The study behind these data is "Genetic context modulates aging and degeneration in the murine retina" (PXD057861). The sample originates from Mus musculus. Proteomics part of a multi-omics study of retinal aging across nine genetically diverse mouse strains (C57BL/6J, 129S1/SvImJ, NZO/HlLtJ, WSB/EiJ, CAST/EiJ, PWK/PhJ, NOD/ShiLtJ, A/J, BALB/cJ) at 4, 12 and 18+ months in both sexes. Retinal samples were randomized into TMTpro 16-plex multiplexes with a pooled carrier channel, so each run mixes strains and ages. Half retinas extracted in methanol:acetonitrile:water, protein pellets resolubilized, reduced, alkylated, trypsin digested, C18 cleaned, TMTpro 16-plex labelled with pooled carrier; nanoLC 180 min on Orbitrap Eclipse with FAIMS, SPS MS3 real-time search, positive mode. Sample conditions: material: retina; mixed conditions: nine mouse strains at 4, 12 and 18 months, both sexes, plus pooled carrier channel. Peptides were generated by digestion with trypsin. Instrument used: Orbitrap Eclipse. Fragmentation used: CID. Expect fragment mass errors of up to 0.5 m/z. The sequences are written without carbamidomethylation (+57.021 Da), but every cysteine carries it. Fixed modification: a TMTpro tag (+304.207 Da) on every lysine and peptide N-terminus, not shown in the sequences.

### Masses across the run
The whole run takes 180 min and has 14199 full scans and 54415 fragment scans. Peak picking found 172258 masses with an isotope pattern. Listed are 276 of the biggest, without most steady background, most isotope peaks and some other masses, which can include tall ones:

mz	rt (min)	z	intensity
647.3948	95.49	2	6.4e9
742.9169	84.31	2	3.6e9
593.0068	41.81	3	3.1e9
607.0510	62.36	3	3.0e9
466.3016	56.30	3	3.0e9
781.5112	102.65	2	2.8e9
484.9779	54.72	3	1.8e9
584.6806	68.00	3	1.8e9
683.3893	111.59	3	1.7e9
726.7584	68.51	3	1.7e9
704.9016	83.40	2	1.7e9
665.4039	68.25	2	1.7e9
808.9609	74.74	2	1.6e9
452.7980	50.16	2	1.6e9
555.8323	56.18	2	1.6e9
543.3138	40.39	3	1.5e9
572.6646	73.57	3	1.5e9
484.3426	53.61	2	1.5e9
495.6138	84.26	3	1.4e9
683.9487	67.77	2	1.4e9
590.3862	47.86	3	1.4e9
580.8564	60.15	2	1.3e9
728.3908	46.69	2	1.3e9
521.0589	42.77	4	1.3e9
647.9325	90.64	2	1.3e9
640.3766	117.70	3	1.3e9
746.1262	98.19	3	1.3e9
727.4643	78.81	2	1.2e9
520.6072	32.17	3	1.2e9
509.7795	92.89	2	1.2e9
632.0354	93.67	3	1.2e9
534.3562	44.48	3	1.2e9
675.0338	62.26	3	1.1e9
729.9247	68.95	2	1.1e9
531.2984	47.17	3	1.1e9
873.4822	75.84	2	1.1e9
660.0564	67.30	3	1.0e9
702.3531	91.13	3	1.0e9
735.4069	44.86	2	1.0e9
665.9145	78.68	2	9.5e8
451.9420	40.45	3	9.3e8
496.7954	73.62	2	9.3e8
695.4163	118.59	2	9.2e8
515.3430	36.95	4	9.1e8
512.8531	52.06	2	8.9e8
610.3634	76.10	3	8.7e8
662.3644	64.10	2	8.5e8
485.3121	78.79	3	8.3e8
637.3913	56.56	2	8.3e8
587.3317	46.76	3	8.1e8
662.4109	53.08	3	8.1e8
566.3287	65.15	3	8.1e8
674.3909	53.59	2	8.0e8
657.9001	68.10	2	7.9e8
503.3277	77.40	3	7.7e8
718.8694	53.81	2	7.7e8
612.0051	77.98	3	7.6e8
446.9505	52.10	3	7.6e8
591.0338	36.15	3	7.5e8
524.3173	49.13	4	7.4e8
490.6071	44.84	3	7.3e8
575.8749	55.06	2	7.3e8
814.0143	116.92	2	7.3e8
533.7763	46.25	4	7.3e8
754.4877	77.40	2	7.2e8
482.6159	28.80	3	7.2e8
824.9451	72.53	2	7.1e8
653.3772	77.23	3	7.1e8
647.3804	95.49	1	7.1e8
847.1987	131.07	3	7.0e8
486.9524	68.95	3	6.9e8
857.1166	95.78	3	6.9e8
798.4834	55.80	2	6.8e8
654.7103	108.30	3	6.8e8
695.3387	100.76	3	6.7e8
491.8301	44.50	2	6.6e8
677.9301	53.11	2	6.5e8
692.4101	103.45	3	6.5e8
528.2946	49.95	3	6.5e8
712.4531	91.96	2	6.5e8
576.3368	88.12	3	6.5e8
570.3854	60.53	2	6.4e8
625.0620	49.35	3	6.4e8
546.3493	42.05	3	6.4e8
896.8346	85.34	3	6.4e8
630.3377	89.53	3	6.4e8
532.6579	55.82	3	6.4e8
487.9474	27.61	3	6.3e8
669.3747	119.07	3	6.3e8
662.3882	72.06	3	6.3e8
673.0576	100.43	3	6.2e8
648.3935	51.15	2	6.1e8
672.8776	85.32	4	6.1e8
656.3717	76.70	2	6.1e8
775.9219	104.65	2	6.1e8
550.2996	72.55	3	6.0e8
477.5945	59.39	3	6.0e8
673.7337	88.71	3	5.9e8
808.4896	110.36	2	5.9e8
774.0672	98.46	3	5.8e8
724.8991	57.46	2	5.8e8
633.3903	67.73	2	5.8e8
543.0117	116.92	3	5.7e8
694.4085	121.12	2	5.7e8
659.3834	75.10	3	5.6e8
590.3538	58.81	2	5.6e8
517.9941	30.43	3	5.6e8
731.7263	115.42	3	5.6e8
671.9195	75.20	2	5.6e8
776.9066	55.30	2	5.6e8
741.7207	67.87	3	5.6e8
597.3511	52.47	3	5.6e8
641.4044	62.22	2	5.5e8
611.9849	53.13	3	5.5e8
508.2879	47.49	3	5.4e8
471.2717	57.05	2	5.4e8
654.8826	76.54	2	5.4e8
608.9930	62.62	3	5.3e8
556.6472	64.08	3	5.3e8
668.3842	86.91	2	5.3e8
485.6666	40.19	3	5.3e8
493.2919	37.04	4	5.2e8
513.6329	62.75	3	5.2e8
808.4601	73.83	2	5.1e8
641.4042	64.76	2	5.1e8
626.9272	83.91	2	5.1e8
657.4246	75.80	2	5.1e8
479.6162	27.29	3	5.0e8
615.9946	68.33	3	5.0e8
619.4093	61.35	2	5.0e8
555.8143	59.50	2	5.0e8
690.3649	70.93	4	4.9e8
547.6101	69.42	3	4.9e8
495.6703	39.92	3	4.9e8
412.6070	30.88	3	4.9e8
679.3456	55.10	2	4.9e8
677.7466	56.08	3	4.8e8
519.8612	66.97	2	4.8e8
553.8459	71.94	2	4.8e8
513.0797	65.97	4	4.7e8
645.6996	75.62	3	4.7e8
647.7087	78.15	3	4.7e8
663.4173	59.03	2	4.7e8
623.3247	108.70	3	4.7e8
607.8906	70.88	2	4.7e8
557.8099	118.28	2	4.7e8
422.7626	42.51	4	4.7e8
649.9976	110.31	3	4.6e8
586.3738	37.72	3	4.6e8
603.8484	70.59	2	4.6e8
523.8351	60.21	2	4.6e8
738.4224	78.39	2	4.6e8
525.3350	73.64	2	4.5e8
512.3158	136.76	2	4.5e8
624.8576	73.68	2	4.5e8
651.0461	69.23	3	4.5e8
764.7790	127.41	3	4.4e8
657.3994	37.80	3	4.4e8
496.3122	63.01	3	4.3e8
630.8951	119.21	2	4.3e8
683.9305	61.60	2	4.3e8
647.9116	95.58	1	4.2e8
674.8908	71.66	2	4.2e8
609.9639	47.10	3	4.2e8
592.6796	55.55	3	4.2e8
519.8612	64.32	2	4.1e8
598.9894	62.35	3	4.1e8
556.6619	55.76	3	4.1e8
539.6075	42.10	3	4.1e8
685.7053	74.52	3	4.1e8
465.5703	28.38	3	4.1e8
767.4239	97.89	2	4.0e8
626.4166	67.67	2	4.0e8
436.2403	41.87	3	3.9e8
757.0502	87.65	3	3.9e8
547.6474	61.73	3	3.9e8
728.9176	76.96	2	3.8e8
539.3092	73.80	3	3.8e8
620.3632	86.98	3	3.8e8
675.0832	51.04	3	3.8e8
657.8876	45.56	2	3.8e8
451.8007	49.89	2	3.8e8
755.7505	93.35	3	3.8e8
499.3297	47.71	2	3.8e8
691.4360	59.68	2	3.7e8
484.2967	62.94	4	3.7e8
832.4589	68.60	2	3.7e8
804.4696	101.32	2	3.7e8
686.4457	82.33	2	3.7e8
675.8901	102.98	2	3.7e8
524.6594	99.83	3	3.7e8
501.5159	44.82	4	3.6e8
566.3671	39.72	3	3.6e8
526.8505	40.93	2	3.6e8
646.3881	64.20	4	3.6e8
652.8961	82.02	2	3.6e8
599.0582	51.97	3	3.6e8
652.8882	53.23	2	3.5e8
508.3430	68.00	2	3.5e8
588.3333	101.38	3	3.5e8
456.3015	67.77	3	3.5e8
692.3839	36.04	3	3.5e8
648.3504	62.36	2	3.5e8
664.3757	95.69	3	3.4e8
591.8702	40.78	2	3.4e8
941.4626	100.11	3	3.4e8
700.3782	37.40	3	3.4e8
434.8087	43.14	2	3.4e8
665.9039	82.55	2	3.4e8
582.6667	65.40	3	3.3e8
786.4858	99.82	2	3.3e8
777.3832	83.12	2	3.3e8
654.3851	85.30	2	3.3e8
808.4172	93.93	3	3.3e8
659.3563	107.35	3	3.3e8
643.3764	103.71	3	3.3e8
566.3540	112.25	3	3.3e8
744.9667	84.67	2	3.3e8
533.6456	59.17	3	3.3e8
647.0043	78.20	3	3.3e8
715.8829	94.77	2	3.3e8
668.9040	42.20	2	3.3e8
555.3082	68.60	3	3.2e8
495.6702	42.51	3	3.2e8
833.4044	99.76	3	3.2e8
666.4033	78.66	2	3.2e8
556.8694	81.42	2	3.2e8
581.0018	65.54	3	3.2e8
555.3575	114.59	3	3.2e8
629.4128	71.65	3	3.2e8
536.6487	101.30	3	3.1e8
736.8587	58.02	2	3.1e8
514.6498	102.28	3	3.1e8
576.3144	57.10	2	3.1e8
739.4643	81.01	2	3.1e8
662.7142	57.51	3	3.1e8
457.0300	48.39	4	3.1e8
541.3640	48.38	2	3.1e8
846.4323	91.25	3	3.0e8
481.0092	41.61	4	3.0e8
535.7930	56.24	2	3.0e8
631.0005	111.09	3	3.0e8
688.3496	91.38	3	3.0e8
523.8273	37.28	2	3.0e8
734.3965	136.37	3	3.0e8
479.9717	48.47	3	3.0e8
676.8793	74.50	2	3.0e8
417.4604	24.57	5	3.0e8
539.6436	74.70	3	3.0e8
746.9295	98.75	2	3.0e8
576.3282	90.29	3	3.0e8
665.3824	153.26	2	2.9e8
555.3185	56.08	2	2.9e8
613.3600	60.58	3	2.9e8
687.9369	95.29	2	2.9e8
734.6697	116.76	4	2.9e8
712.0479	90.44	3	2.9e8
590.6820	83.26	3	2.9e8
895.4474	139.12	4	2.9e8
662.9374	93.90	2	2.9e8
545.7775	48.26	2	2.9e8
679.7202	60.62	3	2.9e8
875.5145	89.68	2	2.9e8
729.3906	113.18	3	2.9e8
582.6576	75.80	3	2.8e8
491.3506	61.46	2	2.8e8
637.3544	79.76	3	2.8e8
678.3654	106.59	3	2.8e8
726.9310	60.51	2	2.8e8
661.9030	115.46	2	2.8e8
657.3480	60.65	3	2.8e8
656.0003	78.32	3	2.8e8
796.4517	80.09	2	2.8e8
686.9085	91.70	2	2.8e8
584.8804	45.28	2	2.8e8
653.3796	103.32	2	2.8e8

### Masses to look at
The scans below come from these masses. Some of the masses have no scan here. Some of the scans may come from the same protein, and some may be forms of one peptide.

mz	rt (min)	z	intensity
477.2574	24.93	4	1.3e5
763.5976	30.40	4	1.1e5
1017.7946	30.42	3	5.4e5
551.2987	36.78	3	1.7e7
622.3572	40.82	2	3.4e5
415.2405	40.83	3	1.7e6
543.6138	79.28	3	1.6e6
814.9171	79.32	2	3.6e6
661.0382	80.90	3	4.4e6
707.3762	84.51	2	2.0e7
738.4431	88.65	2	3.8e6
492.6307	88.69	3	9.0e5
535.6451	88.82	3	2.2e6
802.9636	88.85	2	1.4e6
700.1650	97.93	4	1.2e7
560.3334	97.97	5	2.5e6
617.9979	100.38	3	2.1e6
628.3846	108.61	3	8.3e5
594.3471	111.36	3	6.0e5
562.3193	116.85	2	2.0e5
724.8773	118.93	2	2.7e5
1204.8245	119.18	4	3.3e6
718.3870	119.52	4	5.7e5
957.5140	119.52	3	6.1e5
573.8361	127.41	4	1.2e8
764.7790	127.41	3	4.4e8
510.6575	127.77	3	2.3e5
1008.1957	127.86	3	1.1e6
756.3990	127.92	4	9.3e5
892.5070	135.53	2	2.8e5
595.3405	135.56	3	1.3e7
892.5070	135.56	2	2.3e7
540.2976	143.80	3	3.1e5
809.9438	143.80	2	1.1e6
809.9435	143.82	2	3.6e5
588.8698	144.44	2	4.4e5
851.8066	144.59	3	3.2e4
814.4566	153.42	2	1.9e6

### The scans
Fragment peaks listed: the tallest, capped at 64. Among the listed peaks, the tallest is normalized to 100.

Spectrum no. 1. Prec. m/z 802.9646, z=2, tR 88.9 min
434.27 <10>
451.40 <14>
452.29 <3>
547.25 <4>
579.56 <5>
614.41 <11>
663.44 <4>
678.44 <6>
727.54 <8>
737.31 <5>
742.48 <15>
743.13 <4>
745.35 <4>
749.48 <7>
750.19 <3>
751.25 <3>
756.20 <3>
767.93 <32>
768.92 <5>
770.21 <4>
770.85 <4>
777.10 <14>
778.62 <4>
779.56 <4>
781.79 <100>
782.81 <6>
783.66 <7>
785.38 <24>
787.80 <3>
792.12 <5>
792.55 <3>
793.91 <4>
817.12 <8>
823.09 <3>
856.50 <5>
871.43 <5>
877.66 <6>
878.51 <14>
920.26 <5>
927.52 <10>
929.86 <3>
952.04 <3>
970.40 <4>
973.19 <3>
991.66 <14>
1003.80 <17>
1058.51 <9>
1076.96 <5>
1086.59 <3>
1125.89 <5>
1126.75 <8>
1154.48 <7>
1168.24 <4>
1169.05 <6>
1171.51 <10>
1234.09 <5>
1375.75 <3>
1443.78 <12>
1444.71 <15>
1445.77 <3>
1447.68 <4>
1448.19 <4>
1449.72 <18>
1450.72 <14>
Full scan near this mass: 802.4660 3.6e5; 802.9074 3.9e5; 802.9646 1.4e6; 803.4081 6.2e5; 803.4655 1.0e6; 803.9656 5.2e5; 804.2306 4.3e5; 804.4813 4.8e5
Peptide: EIMAEIYK 99%
Source protein: Cathepsin B (Ctsb, P10605)
Labelled peaks: 451.40 is y1, 614.41 is y2, 727.54 is y3, 856.50 is y4, 927.52 is y5, 1058.51 is y6, 1171.51 is y7, 434.27 is b1, 547.25 is b2, 678.44 is b3, 749.48 is b4, 878.51 is b5, 991.66 is b6, 452.29 is y1 isotope

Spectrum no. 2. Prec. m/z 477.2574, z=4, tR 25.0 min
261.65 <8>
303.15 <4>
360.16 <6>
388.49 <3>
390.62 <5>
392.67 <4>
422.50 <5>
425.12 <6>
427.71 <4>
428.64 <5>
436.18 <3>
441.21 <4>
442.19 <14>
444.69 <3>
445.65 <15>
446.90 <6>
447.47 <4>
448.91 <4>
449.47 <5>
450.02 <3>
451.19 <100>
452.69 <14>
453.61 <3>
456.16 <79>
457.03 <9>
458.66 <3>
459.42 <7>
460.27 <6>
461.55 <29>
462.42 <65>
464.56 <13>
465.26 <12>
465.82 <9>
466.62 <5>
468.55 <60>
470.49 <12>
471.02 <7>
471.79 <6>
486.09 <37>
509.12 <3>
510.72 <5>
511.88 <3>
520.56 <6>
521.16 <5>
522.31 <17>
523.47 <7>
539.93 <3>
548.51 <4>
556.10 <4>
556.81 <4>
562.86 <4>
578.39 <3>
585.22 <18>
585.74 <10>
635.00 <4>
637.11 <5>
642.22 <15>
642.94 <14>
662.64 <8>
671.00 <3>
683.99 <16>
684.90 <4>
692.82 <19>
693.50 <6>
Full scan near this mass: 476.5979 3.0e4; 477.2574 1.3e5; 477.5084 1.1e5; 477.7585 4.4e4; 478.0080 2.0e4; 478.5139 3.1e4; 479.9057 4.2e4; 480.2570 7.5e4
Peptide: unknown

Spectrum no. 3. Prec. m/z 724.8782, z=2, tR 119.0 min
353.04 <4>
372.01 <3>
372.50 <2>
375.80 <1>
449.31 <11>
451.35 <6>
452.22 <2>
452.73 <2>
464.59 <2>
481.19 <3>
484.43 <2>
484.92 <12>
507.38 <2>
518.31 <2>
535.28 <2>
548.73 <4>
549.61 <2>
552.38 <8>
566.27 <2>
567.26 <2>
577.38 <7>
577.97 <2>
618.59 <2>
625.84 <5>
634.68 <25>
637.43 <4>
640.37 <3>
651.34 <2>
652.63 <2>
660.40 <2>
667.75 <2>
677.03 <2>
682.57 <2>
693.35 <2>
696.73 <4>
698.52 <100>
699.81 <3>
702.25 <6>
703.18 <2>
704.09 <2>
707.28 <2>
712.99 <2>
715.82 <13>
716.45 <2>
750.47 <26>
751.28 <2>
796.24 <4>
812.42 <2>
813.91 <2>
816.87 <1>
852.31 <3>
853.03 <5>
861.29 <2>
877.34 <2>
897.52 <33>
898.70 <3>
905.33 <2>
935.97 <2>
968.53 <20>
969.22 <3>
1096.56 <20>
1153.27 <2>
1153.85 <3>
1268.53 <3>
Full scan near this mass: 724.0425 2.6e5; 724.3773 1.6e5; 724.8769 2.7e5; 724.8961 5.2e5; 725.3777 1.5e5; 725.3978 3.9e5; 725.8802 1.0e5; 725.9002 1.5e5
Peptide: FNALFAQGNY 99%
Source protein: Clathrin heavy chain 1 (Cltc, Q68FD5)
Labelled peaks: 353.04 is y3, 481.19 is y4, 552.38 is y5, 637.43 is b3, 750.47 is b4, 897.52 is b5, 968.53 is b6, 1096.56 is b7, 535.28 is y5-NH3, 715.82 is precursor-H2O^2, 751.28 is b4 isotope, 898.70 is b5 isotope

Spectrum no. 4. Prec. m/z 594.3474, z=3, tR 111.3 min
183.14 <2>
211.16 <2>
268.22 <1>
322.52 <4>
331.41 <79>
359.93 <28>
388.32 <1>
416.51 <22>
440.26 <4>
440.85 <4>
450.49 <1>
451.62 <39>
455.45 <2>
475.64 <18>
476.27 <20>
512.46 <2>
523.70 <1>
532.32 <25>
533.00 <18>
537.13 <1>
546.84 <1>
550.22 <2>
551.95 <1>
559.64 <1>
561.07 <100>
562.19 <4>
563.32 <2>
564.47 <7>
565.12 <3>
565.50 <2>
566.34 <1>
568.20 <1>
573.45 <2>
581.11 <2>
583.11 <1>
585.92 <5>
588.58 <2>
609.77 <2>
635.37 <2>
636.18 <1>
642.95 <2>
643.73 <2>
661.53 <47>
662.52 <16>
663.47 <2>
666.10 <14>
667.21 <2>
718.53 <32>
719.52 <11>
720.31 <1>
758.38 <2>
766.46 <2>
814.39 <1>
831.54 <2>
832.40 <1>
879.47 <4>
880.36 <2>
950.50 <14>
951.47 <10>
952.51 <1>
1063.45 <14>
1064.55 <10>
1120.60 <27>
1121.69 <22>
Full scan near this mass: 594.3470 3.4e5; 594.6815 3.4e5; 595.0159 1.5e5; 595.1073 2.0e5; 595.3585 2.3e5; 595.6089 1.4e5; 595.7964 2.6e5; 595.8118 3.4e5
Peptide: CWDIALGPLK 99%
Source protein: ER membrane protein complex subunit 4 (Emc4, Q9CZX9)
Labelled peaks: 564.47 is y2, 661.53 is y3, 331.41 is y3^2, 718.53 is y4, 359.93 is y4^2, 831.54 is y5, 416.51 is y5^2, 451.62 is y6^2, 879.47 is b4, 440.26 is b4^2, 950.50 is b5, 475.64 is b5^2, 1063.45 is b6, 532.32 is b6^2, 1120.60 is b7, 561.07 is b7^2, 666.10 is b9^2, 662.52 is y3 isotope, 719.52 is y4 isotope, 832.40 is y5 isotope, 880.36 is b4 isotope, 951.47 is b5 isotope, 1064.55 is b6 isotope, 1121.69 is b7 isotope

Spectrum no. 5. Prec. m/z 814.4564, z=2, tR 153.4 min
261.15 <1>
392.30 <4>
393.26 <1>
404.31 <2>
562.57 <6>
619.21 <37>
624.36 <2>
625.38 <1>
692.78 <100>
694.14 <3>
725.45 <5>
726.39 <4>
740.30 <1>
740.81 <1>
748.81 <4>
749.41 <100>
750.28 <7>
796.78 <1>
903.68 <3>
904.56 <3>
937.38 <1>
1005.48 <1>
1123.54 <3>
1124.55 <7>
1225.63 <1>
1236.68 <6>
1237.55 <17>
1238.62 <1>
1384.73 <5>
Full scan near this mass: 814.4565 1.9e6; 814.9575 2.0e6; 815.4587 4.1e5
Peptide: VGYTPDWIFLL 90%
Source protein: Clathrin heavy chain 1 (Cltc, Q68FD5)
Labelled peaks: 392.30 is y3, 903.68 is y7, 404.31 is b1, 624.36 is b3, 725.45 is b4, 1123.54 is b7, 1236.68 is b8, 393.26 is y3 isotope

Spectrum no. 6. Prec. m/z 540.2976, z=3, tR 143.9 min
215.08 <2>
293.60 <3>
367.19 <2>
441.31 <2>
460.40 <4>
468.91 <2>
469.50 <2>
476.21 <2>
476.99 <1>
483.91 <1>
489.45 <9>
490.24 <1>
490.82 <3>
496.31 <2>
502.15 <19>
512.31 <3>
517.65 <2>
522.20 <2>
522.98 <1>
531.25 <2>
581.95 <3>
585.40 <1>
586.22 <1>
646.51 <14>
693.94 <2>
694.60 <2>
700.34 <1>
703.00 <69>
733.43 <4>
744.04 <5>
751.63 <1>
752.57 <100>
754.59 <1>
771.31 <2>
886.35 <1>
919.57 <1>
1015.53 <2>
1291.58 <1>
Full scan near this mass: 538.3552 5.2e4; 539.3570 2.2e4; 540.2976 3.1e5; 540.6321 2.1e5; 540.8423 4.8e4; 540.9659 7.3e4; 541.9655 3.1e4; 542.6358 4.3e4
Peptide: ALPFWNEEIVP 90%
Source protein: Phosphoglycerate mutase 1 (Pgam1, Q9DBJ1)
Labelled peaks: 215.08 is y2, 700.34 is y6, 886.35 is y7, 489.45 is b2, 733.43 is b4, 919.57 is b5, 460.40 is b5^2, 581.95 is b7^2, 1291.58 is b8, 646.51 is b8^2, 703.00 is b9^2, 752.57 is b10^2, 502.15 is b10^3, 693.94 is b9-H2O^2

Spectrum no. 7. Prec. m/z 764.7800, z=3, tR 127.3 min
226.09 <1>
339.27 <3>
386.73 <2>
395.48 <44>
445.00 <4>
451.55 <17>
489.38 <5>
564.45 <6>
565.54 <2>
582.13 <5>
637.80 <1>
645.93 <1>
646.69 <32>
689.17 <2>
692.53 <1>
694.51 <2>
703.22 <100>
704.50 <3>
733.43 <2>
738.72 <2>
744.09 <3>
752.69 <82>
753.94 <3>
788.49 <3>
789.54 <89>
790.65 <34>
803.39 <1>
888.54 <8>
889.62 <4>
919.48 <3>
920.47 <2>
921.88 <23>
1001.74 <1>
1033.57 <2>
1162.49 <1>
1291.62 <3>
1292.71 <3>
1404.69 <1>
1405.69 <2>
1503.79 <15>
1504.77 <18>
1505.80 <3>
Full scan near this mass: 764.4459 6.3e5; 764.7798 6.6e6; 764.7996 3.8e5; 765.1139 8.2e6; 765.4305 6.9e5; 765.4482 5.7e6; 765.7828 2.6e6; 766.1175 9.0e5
Against scan 6, the neutral mass is about 673.45 Da heavier. Shared peaks include scan 6's b2, b4, b5, b7^2, b8, b8^2, b9^2 and b10^2. Moved by the same mass: that scan's y2 to 888.54 (y5 here).
Peptide: ALPFWNEEIVPQIK 99%
Source protein: Phosphoglycerate mutase 1 (Pgam1, Q9DBJ1)
Labelled peaks: 564.45 is y2, 692.53 is y3, 789.54 is y4, 395.48 is y4^2, 888.54 is y5, 445.00 is y5^2, 1001.74 is y6, 489.38 is b2, 733.43 is b4, 919.48 is b5, 1033.57 is b6, 582.13 is b7^2, 1291.62 is b8, 646.69 is b8^2, 1404.69 is b9, 703.22 is b9^2, 1503.79 is b10, 752.69 is b10^2, 921.88 is b13^2, 451.55 is y1 or b5-H2O^2, 565.54 is y2 isotope, 790.65 is y4 isotope, 889.62 is y5 isotope, 920.47 is b5 isotope

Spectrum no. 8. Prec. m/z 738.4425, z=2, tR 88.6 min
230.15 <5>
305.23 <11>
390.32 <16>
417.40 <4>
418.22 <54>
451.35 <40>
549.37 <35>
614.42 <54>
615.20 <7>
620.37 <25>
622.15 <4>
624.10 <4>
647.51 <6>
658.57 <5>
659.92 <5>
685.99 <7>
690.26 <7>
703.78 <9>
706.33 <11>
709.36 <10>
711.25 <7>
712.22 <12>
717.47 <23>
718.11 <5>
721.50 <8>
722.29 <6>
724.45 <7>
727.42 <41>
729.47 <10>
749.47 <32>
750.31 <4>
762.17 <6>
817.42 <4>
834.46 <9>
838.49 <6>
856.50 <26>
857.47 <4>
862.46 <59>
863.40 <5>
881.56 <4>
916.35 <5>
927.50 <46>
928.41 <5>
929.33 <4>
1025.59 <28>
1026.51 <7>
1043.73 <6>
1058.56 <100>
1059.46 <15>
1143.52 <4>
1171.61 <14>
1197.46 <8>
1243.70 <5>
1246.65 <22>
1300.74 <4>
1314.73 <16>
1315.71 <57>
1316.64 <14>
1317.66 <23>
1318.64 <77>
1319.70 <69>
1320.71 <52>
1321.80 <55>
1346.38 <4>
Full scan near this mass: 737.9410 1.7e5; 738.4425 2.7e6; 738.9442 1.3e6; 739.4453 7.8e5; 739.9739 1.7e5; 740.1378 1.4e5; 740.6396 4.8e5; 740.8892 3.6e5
Against scan 1, the neutral mass is about 129.04 Da lighter. Recurring here: that scan's y1, y2, y3, y4, y5 and y6. Shifted by that mass: scan 1's b2 to 418.22 (b1 here), b3 to 549.37 (b2 here), b4 to 620.37 (b3 here), b5 to 749.47 (b4 here), b6 to 862.46 (b5 here).
Peptide: IMAEIYK 99%
Source protein: Cathepsin B (Ctsb, P10605)
Labelled peaks: 451.35 is y1, 614.42 is y2, 727.42 is y3, 856.50 is y4, 927.50 is y5, 1058.56 is y6, 418.22 is b1, 549.37 is b2, 620.37 is b3, 749.47 is b4, 862.46 is b5, 1025.59 is b6, 709.36 is y3-H2O, 838.49 is y4-H2O, 390.32 is a1, 721.50 is a4, 834.46 is a5, 729.47 is precursor-H2O^2, 750.31 is b4 isotope, 857.47 is y4 isotope, 863.40 is b5 isotope, 928.41 is y5 isotope, 1026.51 is b6 isotope, 1059.46 is y6 isotope

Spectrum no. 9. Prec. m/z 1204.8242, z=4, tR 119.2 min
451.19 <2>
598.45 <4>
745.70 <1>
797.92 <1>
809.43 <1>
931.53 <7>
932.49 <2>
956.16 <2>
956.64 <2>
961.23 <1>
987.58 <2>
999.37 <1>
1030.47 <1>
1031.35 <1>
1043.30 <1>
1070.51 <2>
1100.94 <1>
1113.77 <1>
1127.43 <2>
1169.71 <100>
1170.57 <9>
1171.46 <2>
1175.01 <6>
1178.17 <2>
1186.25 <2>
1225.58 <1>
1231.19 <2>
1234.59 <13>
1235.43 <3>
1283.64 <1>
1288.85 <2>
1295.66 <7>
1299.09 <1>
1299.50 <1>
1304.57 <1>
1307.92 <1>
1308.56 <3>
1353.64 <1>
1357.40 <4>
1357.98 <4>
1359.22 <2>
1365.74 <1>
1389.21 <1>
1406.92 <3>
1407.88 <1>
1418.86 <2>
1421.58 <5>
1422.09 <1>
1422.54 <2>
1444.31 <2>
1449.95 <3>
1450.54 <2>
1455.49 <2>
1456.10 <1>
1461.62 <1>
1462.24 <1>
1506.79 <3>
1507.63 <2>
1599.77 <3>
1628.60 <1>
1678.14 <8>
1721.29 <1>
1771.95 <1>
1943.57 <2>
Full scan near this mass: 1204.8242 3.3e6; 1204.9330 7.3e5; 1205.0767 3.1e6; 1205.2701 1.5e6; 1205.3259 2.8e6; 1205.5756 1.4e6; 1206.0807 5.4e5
Peptide: DYGPRPDADSESDNSDNNTIFVQGLGEGVSTDQVGEFFK as its M+1 isotope 90%
Source protein: TAF15 RNA polymerase II, TATA box binding protein (TBP)-associated factor (Taf15, Q8BQ46)
Labelled peaks: 451.19 is y1, 598.45 is y2, 931.53 is y5, 987.58 is y16^2, 1175.01 is y19^2, 956.16 is b15^2, 1178.17 is b19^2, 1234.59 is b20^2, 1308.56 is b21^2, 1357.98 is b22^2, 1421.58 is b23^2, 1449.95 is b24^2, 1506.79 is b25^2, 1678.14 is b29^2, 932.49 is y5 isotope

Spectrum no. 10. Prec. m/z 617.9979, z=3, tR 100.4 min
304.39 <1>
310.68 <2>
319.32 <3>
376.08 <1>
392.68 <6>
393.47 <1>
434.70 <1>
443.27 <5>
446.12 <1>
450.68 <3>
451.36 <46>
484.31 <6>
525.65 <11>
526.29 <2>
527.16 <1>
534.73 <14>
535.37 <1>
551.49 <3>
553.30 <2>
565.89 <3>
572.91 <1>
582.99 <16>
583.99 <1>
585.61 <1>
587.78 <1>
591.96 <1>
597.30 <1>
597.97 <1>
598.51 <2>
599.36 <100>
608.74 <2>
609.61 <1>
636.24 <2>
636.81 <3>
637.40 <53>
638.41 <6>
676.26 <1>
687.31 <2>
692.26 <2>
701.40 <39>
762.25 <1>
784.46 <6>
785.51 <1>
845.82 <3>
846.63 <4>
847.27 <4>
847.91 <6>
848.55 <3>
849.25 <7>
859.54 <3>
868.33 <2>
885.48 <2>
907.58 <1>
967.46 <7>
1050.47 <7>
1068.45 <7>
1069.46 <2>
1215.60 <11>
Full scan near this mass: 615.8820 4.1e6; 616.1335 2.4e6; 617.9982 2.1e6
Peptide: TMTDDVTFWK 99%
Source protein: Clathrin heavy chain 1 (Cltc, Q68FD5)
Labelled peaks: 451.36 is y1, 637.40 is y2, 319.32 is y2^2, 784.46 is y3, 392.68 is y3^2, 885.48 is y4, 443.27 is y4^2, 868.33 is b5, 967.46 is b6, 1068.45 is b7, 534.73 is b7^2, 1215.60 is b8, 701.40 is b9^2, 1050.47 is b7-H2O, 525.65 is b7-H2O^2, 785.51 is y3 isotope, 1069.46 is b7 isotope

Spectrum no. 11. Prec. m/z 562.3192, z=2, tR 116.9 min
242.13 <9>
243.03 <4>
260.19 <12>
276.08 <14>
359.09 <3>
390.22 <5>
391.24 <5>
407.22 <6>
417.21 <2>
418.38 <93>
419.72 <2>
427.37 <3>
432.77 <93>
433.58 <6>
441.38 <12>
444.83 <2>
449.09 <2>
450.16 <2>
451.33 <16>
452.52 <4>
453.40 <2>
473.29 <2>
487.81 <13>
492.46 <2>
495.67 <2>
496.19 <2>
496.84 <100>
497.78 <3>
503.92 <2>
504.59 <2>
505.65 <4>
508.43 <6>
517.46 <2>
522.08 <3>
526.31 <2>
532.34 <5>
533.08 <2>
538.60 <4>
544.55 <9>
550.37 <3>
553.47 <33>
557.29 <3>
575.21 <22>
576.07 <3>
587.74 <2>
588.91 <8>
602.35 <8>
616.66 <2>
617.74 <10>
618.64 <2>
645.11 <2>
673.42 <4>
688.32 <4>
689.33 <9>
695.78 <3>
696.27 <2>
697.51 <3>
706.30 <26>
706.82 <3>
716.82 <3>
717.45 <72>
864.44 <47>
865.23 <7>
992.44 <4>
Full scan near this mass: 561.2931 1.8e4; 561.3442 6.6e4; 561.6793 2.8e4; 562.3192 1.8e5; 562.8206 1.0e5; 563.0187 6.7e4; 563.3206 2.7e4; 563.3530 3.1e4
Peptide: LPSDFQL 99%
Source protein: Dual E2 ubiquitin-conjugating enzyme/E3 ubiquitin-protein ligase BIRC6 (Birc6, O88738)
Labelled peaks: 260.19 is y2, 407.22 is y3, 706.30 is y6, 418.38 is b1, 602.35 is b3, 717.45 is b4, 864.44 is b5, 992.44 is b6, 242.13 is y2-H2O, 688.32 is y6-H2O, 689.33 is y6-NH3, 553.47 is precursor-H2O^2

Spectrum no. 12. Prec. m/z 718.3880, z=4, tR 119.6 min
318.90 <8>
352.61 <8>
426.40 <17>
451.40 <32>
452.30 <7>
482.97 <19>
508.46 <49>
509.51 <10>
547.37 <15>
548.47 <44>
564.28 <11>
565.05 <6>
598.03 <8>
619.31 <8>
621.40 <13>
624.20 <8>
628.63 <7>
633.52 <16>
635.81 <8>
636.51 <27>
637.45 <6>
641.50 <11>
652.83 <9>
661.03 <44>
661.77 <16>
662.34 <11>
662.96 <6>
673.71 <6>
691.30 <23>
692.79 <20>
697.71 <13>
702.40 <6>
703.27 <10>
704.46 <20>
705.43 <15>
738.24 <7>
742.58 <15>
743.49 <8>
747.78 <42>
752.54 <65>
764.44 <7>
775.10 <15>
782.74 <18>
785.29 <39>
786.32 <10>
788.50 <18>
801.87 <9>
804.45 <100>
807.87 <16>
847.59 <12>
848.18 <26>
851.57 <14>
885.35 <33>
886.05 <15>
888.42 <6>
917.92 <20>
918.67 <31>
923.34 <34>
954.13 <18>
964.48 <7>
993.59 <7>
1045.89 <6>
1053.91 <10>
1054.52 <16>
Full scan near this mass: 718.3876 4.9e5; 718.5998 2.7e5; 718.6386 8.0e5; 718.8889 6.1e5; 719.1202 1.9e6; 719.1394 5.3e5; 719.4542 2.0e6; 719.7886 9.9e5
Peptide: GATVAFLNDEVWNLSNAQQGK 90%
Source protein: Quinone oxidoreductase-like protein 1 (Cryzl1, Q921W4)
Labelled peaks: 451.40 is y1, 508.46 is y2, 636.51 is y3, 318.90 is y3^2, 764.44 is y4, 775.10 is y11^2, 954.13 is y14^2, 633.52 is b4, 704.46 is b5, 851.57 is b6, 964.48 is b7, 804.45 is b12^2, 917.92 is b14^2, 702.40 is b11-H2O^2, 452.30 is y1 isotope, 509.51 is y2 isotope, 637.45 is y3 isotope

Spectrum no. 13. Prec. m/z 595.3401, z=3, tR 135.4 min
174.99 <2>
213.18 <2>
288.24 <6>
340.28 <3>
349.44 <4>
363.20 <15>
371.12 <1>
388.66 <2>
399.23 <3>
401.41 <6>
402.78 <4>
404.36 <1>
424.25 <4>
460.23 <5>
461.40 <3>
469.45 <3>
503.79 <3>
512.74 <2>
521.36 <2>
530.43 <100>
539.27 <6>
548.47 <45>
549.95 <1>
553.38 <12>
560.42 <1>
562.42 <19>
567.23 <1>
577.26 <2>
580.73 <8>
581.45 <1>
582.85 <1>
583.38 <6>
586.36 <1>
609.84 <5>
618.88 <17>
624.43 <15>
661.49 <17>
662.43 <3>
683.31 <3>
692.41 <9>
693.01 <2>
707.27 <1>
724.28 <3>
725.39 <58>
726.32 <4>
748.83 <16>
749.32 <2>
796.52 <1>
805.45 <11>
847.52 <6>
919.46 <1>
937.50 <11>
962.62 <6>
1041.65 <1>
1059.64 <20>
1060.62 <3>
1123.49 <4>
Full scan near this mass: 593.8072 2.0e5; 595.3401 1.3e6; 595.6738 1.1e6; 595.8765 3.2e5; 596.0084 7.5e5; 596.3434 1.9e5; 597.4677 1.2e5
Compared with scan 5, the neutral mass is about 156.10 Da heavier. Recurring here: that scan's b1, b3, b4 and b7. Shifted by that mass: scan 5's y3 to 548.47 (y4 here), y7 to 1059.64 (y8 here).
Peptide: VGYTPDWIFLLR 99%
Source protein: Clathrin heavy chain 1 (Cltc, Q68FD5)
Labelled peaks: 288.24 is y2, 401.41 is y3, 548.47 is y4, 661.49 is y5, 847.52 is y6, 424.25 is y6^2, 962.62 is y7, 1059.64 is y8, 580.73 is y9^2, 404.36 is b1, 624.43 is b3, 725.39 is b4, 363.20 is b4^2, 937.50 is b6, 469.45 is b6^2, 1123.49 is b7, 562.42 is b7^2, 618.88 is b8^2, 692.41 is b9^2, 748.83 is b10^2, 805.45 is b11^2, 521.36 is y8-H2O^2, 553.38 is b7-H2O^2, 609.84 is b8-H2O^2, 530.43 is y8^2 or y4-H2O, 726.32 is b4 isotope, 1060.62 is y8 isotope

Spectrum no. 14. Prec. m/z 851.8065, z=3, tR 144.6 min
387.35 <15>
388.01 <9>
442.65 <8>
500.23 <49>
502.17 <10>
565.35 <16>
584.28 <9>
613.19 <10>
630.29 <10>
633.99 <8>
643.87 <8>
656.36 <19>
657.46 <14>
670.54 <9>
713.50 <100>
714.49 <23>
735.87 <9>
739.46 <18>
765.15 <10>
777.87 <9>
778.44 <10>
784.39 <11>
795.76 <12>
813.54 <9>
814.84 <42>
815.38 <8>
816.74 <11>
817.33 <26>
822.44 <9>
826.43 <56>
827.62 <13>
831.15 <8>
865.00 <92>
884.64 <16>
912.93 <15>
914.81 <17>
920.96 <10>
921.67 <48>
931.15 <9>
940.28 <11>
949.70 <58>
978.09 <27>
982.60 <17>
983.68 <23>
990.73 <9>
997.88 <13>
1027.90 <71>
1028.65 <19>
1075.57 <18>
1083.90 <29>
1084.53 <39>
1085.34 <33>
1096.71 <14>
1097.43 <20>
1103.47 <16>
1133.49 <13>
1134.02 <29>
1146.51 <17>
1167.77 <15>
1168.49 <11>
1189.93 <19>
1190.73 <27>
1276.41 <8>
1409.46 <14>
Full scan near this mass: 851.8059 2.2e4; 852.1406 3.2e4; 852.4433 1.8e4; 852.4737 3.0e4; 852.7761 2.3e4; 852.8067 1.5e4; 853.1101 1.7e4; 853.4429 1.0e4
Peptide: FISSPFLACEDGVLGGVIVLR 99%
Source protein: Threonine aspartase 1 (Tasp1, Q8R1G1)
Labelled peaks: 387.35 is y3, 500.23 is y4, 656.36 is y6, 713.50 is y7, 826.43 is y8, 982.60 is y10, 1097.43 is y11, 565.35 is b2, 739.46 is b4, 983.68 is b6, 1096.71 is b7, 1167.77 is b8, 814.84 is b12^2, 920.96 is b14^2, 949.70 is b15^2, 978.09 is b16^2, 1027.90 is b17^2, 1084.53 is b18^2, 1134.02 is b19^2, 714.49 is y7 isotope, 827.62 is y8 isotope

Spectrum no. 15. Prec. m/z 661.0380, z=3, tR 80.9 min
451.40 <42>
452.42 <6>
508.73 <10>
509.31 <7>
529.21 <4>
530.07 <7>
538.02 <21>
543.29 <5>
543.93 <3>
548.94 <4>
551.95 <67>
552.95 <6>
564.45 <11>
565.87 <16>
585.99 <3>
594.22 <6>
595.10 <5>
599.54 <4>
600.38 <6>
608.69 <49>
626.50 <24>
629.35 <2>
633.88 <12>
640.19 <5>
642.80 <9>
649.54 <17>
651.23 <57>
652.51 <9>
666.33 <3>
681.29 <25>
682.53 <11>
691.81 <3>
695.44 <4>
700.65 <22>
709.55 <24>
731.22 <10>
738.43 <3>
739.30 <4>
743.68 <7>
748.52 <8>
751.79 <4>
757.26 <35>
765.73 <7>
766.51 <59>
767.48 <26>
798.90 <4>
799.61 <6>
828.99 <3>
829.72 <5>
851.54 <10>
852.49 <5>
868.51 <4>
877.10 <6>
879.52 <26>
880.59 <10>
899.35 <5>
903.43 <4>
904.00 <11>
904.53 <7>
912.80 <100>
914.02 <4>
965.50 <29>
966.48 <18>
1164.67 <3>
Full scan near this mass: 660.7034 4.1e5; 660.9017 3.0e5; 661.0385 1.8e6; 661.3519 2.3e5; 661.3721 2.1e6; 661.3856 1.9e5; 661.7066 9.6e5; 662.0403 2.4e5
Peptide: FNDGLNHLDSLK 99%
Source protein: Hemoglobin subunit beta-1 (Hbb-b1, P02088) (or a close relative)
Labelled peaks: 451.40 is y1, 564.45 is y2, 766.51 is y4, 879.52 is y5, 508.73 is y6^2, 565.87 is y7^2, 681.29 is b3, 738.43 is b4, 851.54 is b5, 965.50 is b6, 551.95 is b7^2, 608.69 is b8^2, 709.55 is b10^2, 748.52 is y4-H2O, 651.23 is y9^2 or y3, 767.48 is y4 isotope, 852.49 is b5 isotope, 880.59 is y5 isotope, 966.48 is b6 isotope

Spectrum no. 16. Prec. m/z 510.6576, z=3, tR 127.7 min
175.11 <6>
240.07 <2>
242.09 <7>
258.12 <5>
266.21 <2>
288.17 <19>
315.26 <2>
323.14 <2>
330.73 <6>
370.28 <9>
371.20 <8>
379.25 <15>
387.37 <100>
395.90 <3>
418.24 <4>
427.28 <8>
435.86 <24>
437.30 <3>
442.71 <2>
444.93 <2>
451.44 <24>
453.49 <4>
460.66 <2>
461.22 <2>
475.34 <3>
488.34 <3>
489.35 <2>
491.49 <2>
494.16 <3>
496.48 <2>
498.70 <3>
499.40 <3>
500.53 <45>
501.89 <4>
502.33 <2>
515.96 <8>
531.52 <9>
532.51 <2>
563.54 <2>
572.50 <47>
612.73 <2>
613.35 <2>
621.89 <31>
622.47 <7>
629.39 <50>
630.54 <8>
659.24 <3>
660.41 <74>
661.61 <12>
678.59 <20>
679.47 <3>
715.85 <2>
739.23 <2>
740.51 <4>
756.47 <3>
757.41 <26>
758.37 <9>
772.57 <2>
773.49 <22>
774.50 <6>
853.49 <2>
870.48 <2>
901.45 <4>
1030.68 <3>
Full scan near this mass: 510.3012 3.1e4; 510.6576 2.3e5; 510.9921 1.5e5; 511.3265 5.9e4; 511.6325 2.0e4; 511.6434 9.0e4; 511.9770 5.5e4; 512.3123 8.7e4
Peptide: LLELQELVLR 99%
Source protein: Golgin subfamily A member 2 (Golga2, Q921M4)
Labelled peaks: 175.11 is y1, 288.17 is y2, 387.37 is y3, 629.39 is y5, 315.26 is y5^2, 757.41 is y6, 379.25 is y6^2, 870.48 is y7, 435.86 is y7^2, 500.53 is y8^2, 418.24 is b1, 531.52 is b2, 660.41 is b3, 773.49 is b4, 901.45 is b5, 451.44 is b5^2, 1030.68 is b6, 515.96 is b6^2, 572.50 is b7^2, 621.89 is b8^2, 678.59 is b9^2, 370.28 is y3-NH3 or y6-H2O^2, 532.51 is b2 isotope, 630.54 is y5 isotope, 661.61 is b3 isotope, 758.37 is y6 isotope, 774.50 is b4 isotope

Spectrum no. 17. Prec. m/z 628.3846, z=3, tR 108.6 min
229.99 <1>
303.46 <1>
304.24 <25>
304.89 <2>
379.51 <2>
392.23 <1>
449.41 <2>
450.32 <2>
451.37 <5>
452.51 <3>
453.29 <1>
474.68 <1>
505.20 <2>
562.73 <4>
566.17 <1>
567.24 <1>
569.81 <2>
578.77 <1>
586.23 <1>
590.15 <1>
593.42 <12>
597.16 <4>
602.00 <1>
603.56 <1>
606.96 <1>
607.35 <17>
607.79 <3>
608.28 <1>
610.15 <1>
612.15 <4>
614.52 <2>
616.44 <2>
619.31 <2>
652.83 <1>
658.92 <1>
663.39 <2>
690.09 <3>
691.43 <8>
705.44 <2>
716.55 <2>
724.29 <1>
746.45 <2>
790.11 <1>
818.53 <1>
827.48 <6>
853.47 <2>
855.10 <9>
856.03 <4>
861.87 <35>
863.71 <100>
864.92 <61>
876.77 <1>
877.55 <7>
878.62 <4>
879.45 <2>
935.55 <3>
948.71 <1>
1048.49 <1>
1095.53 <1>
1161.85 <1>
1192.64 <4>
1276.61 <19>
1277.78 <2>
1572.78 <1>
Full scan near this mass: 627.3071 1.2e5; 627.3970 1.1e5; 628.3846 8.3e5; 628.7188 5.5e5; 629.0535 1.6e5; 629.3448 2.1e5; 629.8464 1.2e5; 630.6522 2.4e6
Peptide: SLWPFLIDKR 99%
Source protein: Methionine adenosyltransferase 2 subunit beta (Mat2b, Q99LB6)
Labelled peaks: 607.35 is y2, 304.24 is y2^2, 1192.64 is y7, 597.16 is y7^2, 690.09 is y8^2, 746.45 is y9^2, 505.20 is b2, 691.43 is b3, 935.55 is b5, 1276.61 is b8, 855.10 is b9^2, 705.44 is y3-NH3, 663.39 is a3, 1277.78 is b8 isotope

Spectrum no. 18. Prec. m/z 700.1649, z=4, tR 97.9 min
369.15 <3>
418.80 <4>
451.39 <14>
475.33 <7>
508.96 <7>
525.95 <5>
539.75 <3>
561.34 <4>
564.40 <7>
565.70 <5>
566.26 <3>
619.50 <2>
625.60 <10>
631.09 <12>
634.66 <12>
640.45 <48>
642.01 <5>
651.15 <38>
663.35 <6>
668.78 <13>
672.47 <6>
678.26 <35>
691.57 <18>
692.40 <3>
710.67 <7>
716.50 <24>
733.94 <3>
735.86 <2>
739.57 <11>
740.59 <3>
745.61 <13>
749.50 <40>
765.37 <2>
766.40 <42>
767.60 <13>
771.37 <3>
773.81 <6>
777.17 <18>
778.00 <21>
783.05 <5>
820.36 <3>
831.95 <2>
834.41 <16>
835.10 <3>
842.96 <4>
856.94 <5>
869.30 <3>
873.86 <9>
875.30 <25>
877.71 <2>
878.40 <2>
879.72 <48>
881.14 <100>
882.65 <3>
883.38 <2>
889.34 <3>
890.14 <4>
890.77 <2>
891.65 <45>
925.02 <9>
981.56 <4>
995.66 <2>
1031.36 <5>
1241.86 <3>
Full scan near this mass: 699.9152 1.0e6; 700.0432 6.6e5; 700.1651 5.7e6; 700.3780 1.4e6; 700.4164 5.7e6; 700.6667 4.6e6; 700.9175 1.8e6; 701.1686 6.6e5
Against scan 15, the neutral mass is about 816.54 Da heavier. Shared peaks include scan 15's y1, y2, y4 and y5.
Peptide: KVITAFNDGLNHLDSLK 99%
Source protein: Hemoglobin subunit beta-1 (Hbb-b1, P02088) (or a close relative)
Labelled peaks: 451.39 is y1, 564.40 is y2, 766.40 is y4, 879.72 is y5, 651.15 is y9^2, 765.37 is y11^2, 925.02 is y14^2, 981.56 is y15^2, 1031.36 is y16^2, 749.50 is b8^2, 778.00 is b9^2, 834.41 is b10^2, 891.65 is b11^2, 640.45 is b12^3, 678.26 is b13^3, 716.50 is b14^3, 745.61 is b15^3, 767.60 is y4 isotope

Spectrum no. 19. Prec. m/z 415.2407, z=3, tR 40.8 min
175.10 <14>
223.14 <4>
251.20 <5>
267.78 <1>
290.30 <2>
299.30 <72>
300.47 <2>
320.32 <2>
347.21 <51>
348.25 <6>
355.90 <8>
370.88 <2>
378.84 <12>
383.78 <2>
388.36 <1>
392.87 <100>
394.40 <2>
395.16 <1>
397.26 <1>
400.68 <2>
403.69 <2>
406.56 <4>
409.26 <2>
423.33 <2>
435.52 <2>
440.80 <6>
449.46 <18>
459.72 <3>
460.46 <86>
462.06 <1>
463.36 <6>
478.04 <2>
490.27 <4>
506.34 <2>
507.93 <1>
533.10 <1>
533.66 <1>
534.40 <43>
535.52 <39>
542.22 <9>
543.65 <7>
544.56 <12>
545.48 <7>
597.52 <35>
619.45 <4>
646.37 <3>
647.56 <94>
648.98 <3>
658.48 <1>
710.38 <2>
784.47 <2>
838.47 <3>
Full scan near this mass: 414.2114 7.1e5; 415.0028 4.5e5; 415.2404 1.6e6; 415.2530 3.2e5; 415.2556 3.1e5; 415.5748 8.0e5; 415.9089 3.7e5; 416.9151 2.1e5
Peptide: TGAIHIGDR 99%
Source protein: Glutamate receptor-interacting protein 1 (Grip1, Q925T6)
Labelled peaks: 175.10 is y1, 290.30 is y2, 347.21 is y3, 460.46 is y4, 597.52 is y5, 299.30 is y5^2, 710.38 is y6, 355.90 is y6^2, 838.47 is y8, 406.56 is b1, 463.36 is b2, 534.40 is b3, 647.56 is b4, 392.87 is b5^2, 449.46 is b6^2, 478.04 is b7^2

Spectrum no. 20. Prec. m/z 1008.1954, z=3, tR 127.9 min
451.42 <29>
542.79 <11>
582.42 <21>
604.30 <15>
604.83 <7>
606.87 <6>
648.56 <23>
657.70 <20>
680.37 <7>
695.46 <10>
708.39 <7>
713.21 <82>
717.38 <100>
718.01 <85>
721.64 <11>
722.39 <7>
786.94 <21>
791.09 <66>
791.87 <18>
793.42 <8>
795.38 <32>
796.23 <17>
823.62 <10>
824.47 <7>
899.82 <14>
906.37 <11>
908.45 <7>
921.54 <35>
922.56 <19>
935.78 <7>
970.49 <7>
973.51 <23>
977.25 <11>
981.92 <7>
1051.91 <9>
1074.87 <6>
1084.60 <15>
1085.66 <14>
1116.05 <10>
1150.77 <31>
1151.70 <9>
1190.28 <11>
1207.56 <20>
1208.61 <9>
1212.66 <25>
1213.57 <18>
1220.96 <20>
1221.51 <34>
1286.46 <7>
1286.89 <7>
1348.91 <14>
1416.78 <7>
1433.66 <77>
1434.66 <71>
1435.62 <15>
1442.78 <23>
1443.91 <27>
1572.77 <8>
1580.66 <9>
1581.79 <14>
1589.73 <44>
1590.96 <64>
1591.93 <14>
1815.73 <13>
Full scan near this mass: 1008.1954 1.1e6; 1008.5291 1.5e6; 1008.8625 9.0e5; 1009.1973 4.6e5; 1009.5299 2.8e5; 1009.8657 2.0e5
Peptide: DFLLGAYQTEFPEGPTEQLMK 99%
Source protein: Bifunctional epoxide hydrolase 2 (Ephx2, P34914)
Labelled peaks: 451.42 is y1, 582.42 is y2, 695.46 is y3, 823.62 is y4, 1150.77 is y7, 1207.56 is y8, 604.30 is y8^2, 1433.66 is y10, 717.38 is y10^2, 1580.66 is y11, 791.09 is y11^2, 906.37 is y13^2, 970.49 is y14^2, 1051.91 is y15^2, 1116.05 is y17^2, 680.37 is b3, 793.42 is b4, 921.54 is b6, 1084.60 is b7, 542.79 is b7^2, 1212.66 is b8, 606.87 is b8^2, 1442.78 is b10, 1589.73 is b11, 795.38 is b11^2, 1815.73 is b13, 908.45 is b13^2, 1221.51 is b19^2, 1286.89 is b20^2, 1416.78 is y10-NH3, 708.39 is y10-H2O^2, 713.21 is b10-H2O^2, 1572.77 is b11-NH3, 922.56 is b6 isotope, 1151.70 is y7 isotope, 1208.61 is y8 isotope, 1213.57 is b8 isotope, 1434.66 is y10 isotope

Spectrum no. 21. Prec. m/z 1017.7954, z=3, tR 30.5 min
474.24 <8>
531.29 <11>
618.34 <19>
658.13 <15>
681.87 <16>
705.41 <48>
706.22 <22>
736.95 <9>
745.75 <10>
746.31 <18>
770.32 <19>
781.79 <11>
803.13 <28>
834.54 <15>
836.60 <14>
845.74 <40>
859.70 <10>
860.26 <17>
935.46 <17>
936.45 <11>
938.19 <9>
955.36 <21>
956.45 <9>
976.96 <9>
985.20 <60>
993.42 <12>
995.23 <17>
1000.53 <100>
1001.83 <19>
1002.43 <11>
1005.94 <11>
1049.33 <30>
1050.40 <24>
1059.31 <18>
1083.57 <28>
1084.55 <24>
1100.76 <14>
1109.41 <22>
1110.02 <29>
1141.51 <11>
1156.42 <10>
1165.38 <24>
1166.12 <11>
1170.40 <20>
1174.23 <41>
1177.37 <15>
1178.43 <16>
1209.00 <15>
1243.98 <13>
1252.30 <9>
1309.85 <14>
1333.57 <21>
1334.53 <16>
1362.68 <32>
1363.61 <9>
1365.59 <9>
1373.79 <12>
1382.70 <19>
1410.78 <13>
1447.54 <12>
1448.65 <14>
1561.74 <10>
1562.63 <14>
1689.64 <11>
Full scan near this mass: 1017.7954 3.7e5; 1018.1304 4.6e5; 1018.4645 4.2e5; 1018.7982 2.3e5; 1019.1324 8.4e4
Peptide: QSSYGQQSYNNQGQQNTESSGGQGGR 99%
Source protein: TAF15 RNA polymerase II, TATA box binding protein (TBP)-associated factor (Taf15, Q8BQ46)
Labelled peaks: 474.24 is y5, 531.29 is y6, 618.34 is y7, 705.41 is y8, 834.54 is y9, 935.46 is y10, 1049.33 is y11, 1177.37 is y12, 1362.68 is y14, 681.87 is y14^2, 746.31 is y15^2, 803.13 is y16^2, 859.70 is y17^2, 985.20 is y19^2, 1141.51 is y22^2, 770.32 is b4, 955.36 is b6, 1083.57 is b7, 1170.40 is b8, 1333.57 is b9, 1447.54 is b10, 1561.74 is b11, 1689.64 is b12, 938.19 is b14^2, 1001.83 is b15^2, 1059.31 is b16^2, 1109.41 is b17^2, 1174.23 is b18^2, 1410.78 is b24^2, 706.22 is y8 isotope, 936.45 is y10 isotope, 956.45 is b6 isotope, 1050.40 is y11 isotope, 1084.55 is b7 isotope, 1334.53 is b9 isotope, 1363.61 is y14 isotope

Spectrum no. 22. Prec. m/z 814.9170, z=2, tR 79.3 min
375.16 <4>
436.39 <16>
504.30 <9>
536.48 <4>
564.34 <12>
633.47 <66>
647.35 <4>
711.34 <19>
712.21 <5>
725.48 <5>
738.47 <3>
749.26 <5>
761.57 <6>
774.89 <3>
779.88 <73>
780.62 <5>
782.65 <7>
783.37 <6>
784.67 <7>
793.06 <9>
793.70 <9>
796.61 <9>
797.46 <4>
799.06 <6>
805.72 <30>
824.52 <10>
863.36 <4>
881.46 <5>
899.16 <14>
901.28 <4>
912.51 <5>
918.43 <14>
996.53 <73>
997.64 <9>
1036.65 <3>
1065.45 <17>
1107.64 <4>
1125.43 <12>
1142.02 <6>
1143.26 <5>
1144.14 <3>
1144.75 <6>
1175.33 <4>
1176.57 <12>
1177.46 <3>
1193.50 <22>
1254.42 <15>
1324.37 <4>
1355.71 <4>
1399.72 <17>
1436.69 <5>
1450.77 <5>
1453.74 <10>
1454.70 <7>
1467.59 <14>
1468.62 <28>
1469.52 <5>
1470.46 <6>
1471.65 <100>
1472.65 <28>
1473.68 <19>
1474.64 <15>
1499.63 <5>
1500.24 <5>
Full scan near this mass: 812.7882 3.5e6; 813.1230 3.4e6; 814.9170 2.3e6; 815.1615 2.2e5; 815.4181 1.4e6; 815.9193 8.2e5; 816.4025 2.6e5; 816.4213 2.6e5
Peptide: MQFLGDEETVR 99%
Source protein: Phosphoglycerate mutase 1 (Pgam1, Q9DBJ1)
Labelled peaks: 375.16 is y3, 504.30 is y4, 633.47 is y5, 918.43 is y8, 1065.45 is y9, 1193.50 is y10, 436.39 is b1, 564.34 is b2, 711.34 is b3, 824.52 is b4, 881.46 is b5, 996.53 is b6, 1125.43 is b7, 1254.42 is b8, 1355.71 is b9, 1176.57 is y10-NH3, 863.36 is b5-H2O, 1107.64 is b7-H2O, 1436.69 is b10-H2O, 536.48 is a2, 796.61 is a4, 805.72 is precursor-H2O^2, 712.21 is b3 isotope, 997.64 is b6 isotope, 1177.46 is y10-NH3 isotope

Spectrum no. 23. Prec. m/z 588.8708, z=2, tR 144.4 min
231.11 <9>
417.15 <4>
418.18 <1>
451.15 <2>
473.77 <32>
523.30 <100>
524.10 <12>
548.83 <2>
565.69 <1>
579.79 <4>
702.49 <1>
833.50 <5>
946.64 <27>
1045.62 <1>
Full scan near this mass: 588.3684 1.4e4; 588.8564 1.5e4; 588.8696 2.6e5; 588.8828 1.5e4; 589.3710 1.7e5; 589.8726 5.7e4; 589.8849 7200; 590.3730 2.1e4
Peptide: LLGNMIVI 99%
Source protein: Hemoglobin subunit beta-1 (Hbb-b1, P02088) (or a close relative)
Labelled peaks: 231.11 is y2, 702.49 is b4, 833.50 is b5, 946.64 is b6, 1045.62 is b7, 579.79 is precursor-H2O^2

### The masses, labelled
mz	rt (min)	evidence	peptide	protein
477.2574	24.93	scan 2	unknown	-
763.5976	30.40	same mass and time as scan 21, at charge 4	QSSYGQQSYNNQGQQNTESSGGQGGR	Taf15
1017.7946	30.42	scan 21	QSSYGQQSYNNQGQQNTESSGGQGGR	Taf15
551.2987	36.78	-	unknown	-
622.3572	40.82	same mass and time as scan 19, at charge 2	TGAIHIGDR	Grip1
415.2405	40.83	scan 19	TGAIHIGDR	Grip1
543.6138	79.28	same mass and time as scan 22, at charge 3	MQFLGDEETVR	Pgam1
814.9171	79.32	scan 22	MQFLGDEETVR	Pgam1
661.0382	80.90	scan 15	FNDGLNHLDSLK	Hbb-b1 (or a close relative)
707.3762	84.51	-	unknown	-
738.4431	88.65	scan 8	IMAEIYK	Ctsb
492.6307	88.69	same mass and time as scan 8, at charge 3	IMAEIYK	Ctsb
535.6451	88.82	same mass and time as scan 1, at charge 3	EIMAEIYK	Ctsb
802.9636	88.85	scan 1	EIMAEIYK	Ctsb
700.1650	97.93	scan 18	KVITAFNDGLNHLDSLK	Hbb-b1 (or a close relative)
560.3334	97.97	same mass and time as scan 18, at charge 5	KVITAFNDGLNHLDSLK	Hbb-b1 (or a close relative)
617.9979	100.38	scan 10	TMTDDVTFWK	Cltc
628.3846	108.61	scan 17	SLWPFLIDKR	Mat2b
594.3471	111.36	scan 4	CWDIALGPLK	Emc4
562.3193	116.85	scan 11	LPSDFQL	Birc6
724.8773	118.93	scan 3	FNALFAQGNY	Cltc
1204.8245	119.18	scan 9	DYGPRPDADSESDNSDNNTIFVQGLGEGVSTDQVGEFFK as its M+1 isotope	Taf15
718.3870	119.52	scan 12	GATVAFLNDEVWNLSNAQQGK	Cryzl1
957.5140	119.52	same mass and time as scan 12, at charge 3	GATVAFLNDEVWNLSNAQQGK	Cryzl1
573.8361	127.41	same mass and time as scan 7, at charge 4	ALPFWNEEIVPQIK	Pgam1
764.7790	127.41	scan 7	ALPFWNEEIVPQIK	Pgam1
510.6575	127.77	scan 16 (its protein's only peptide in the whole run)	LLELQELVLR	Golga2 (rests on one peptide)
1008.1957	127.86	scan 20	DFLLGAYQTEFPEGPTEQLMK	Ephx2
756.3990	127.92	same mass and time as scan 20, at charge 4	DFLLGAYQTEFPEGPTEQLMK	Ephx2
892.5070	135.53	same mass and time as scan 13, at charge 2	VGYTPDWIFLLR	Cltc
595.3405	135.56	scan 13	VGYTPDWIFLLR	Cltc
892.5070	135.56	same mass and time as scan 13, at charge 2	VGYTPDWIFLLR	Cltc
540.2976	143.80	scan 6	ALPFWNEEIVP	Pgam1
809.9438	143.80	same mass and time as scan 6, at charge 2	ALPFWNEEIVP	Pgam1
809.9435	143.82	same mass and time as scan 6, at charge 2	ALPFWNEEIVP	Pgam1
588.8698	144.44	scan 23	LLGNMIVI	Hbb-b1 (or a close relative)
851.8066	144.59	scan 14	FISSPFLACEDGVLGGVIVLR	Tasp1
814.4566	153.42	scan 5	VGYTPDWIFLL	Cltc

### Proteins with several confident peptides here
- Scans 1 and 8: 2 peptides of Cathepsin B (Ctsb, P10605). These scans cover residues 238-245 of its 339 residues.
- Scans 3, 5, 10 and 13: 4 peptides of Clathrin heavy chain 1 (Cltc, Q68FD5). These scans cover residues 103-112, 368-377 and 508-519 of its 1675 residues.
- Scans 6, 7 and 22: 3 peptides of Phosphoglycerate mutase 1 (Pgam1, Q9DBJ1). These scans cover residues 163-176 and 230-240 of its 254 residues.
- Scans 9 and 21: 2 peptides of TAF15 RNA polymerase II, TATA box binding protein (TBP)-associated factor (Taf15, Q8BQ46). These scans cover residues 75-100 and 215-253 of its 557 residues.
- Scans 15, 18 and 23: 3 peptides of Hemoglobin subunit beta-1 (Hbb-b1, P02088). These scans cover residues 67-83 and 106-113 of its 147 residues. 1 of the peptides could also come from a close relative.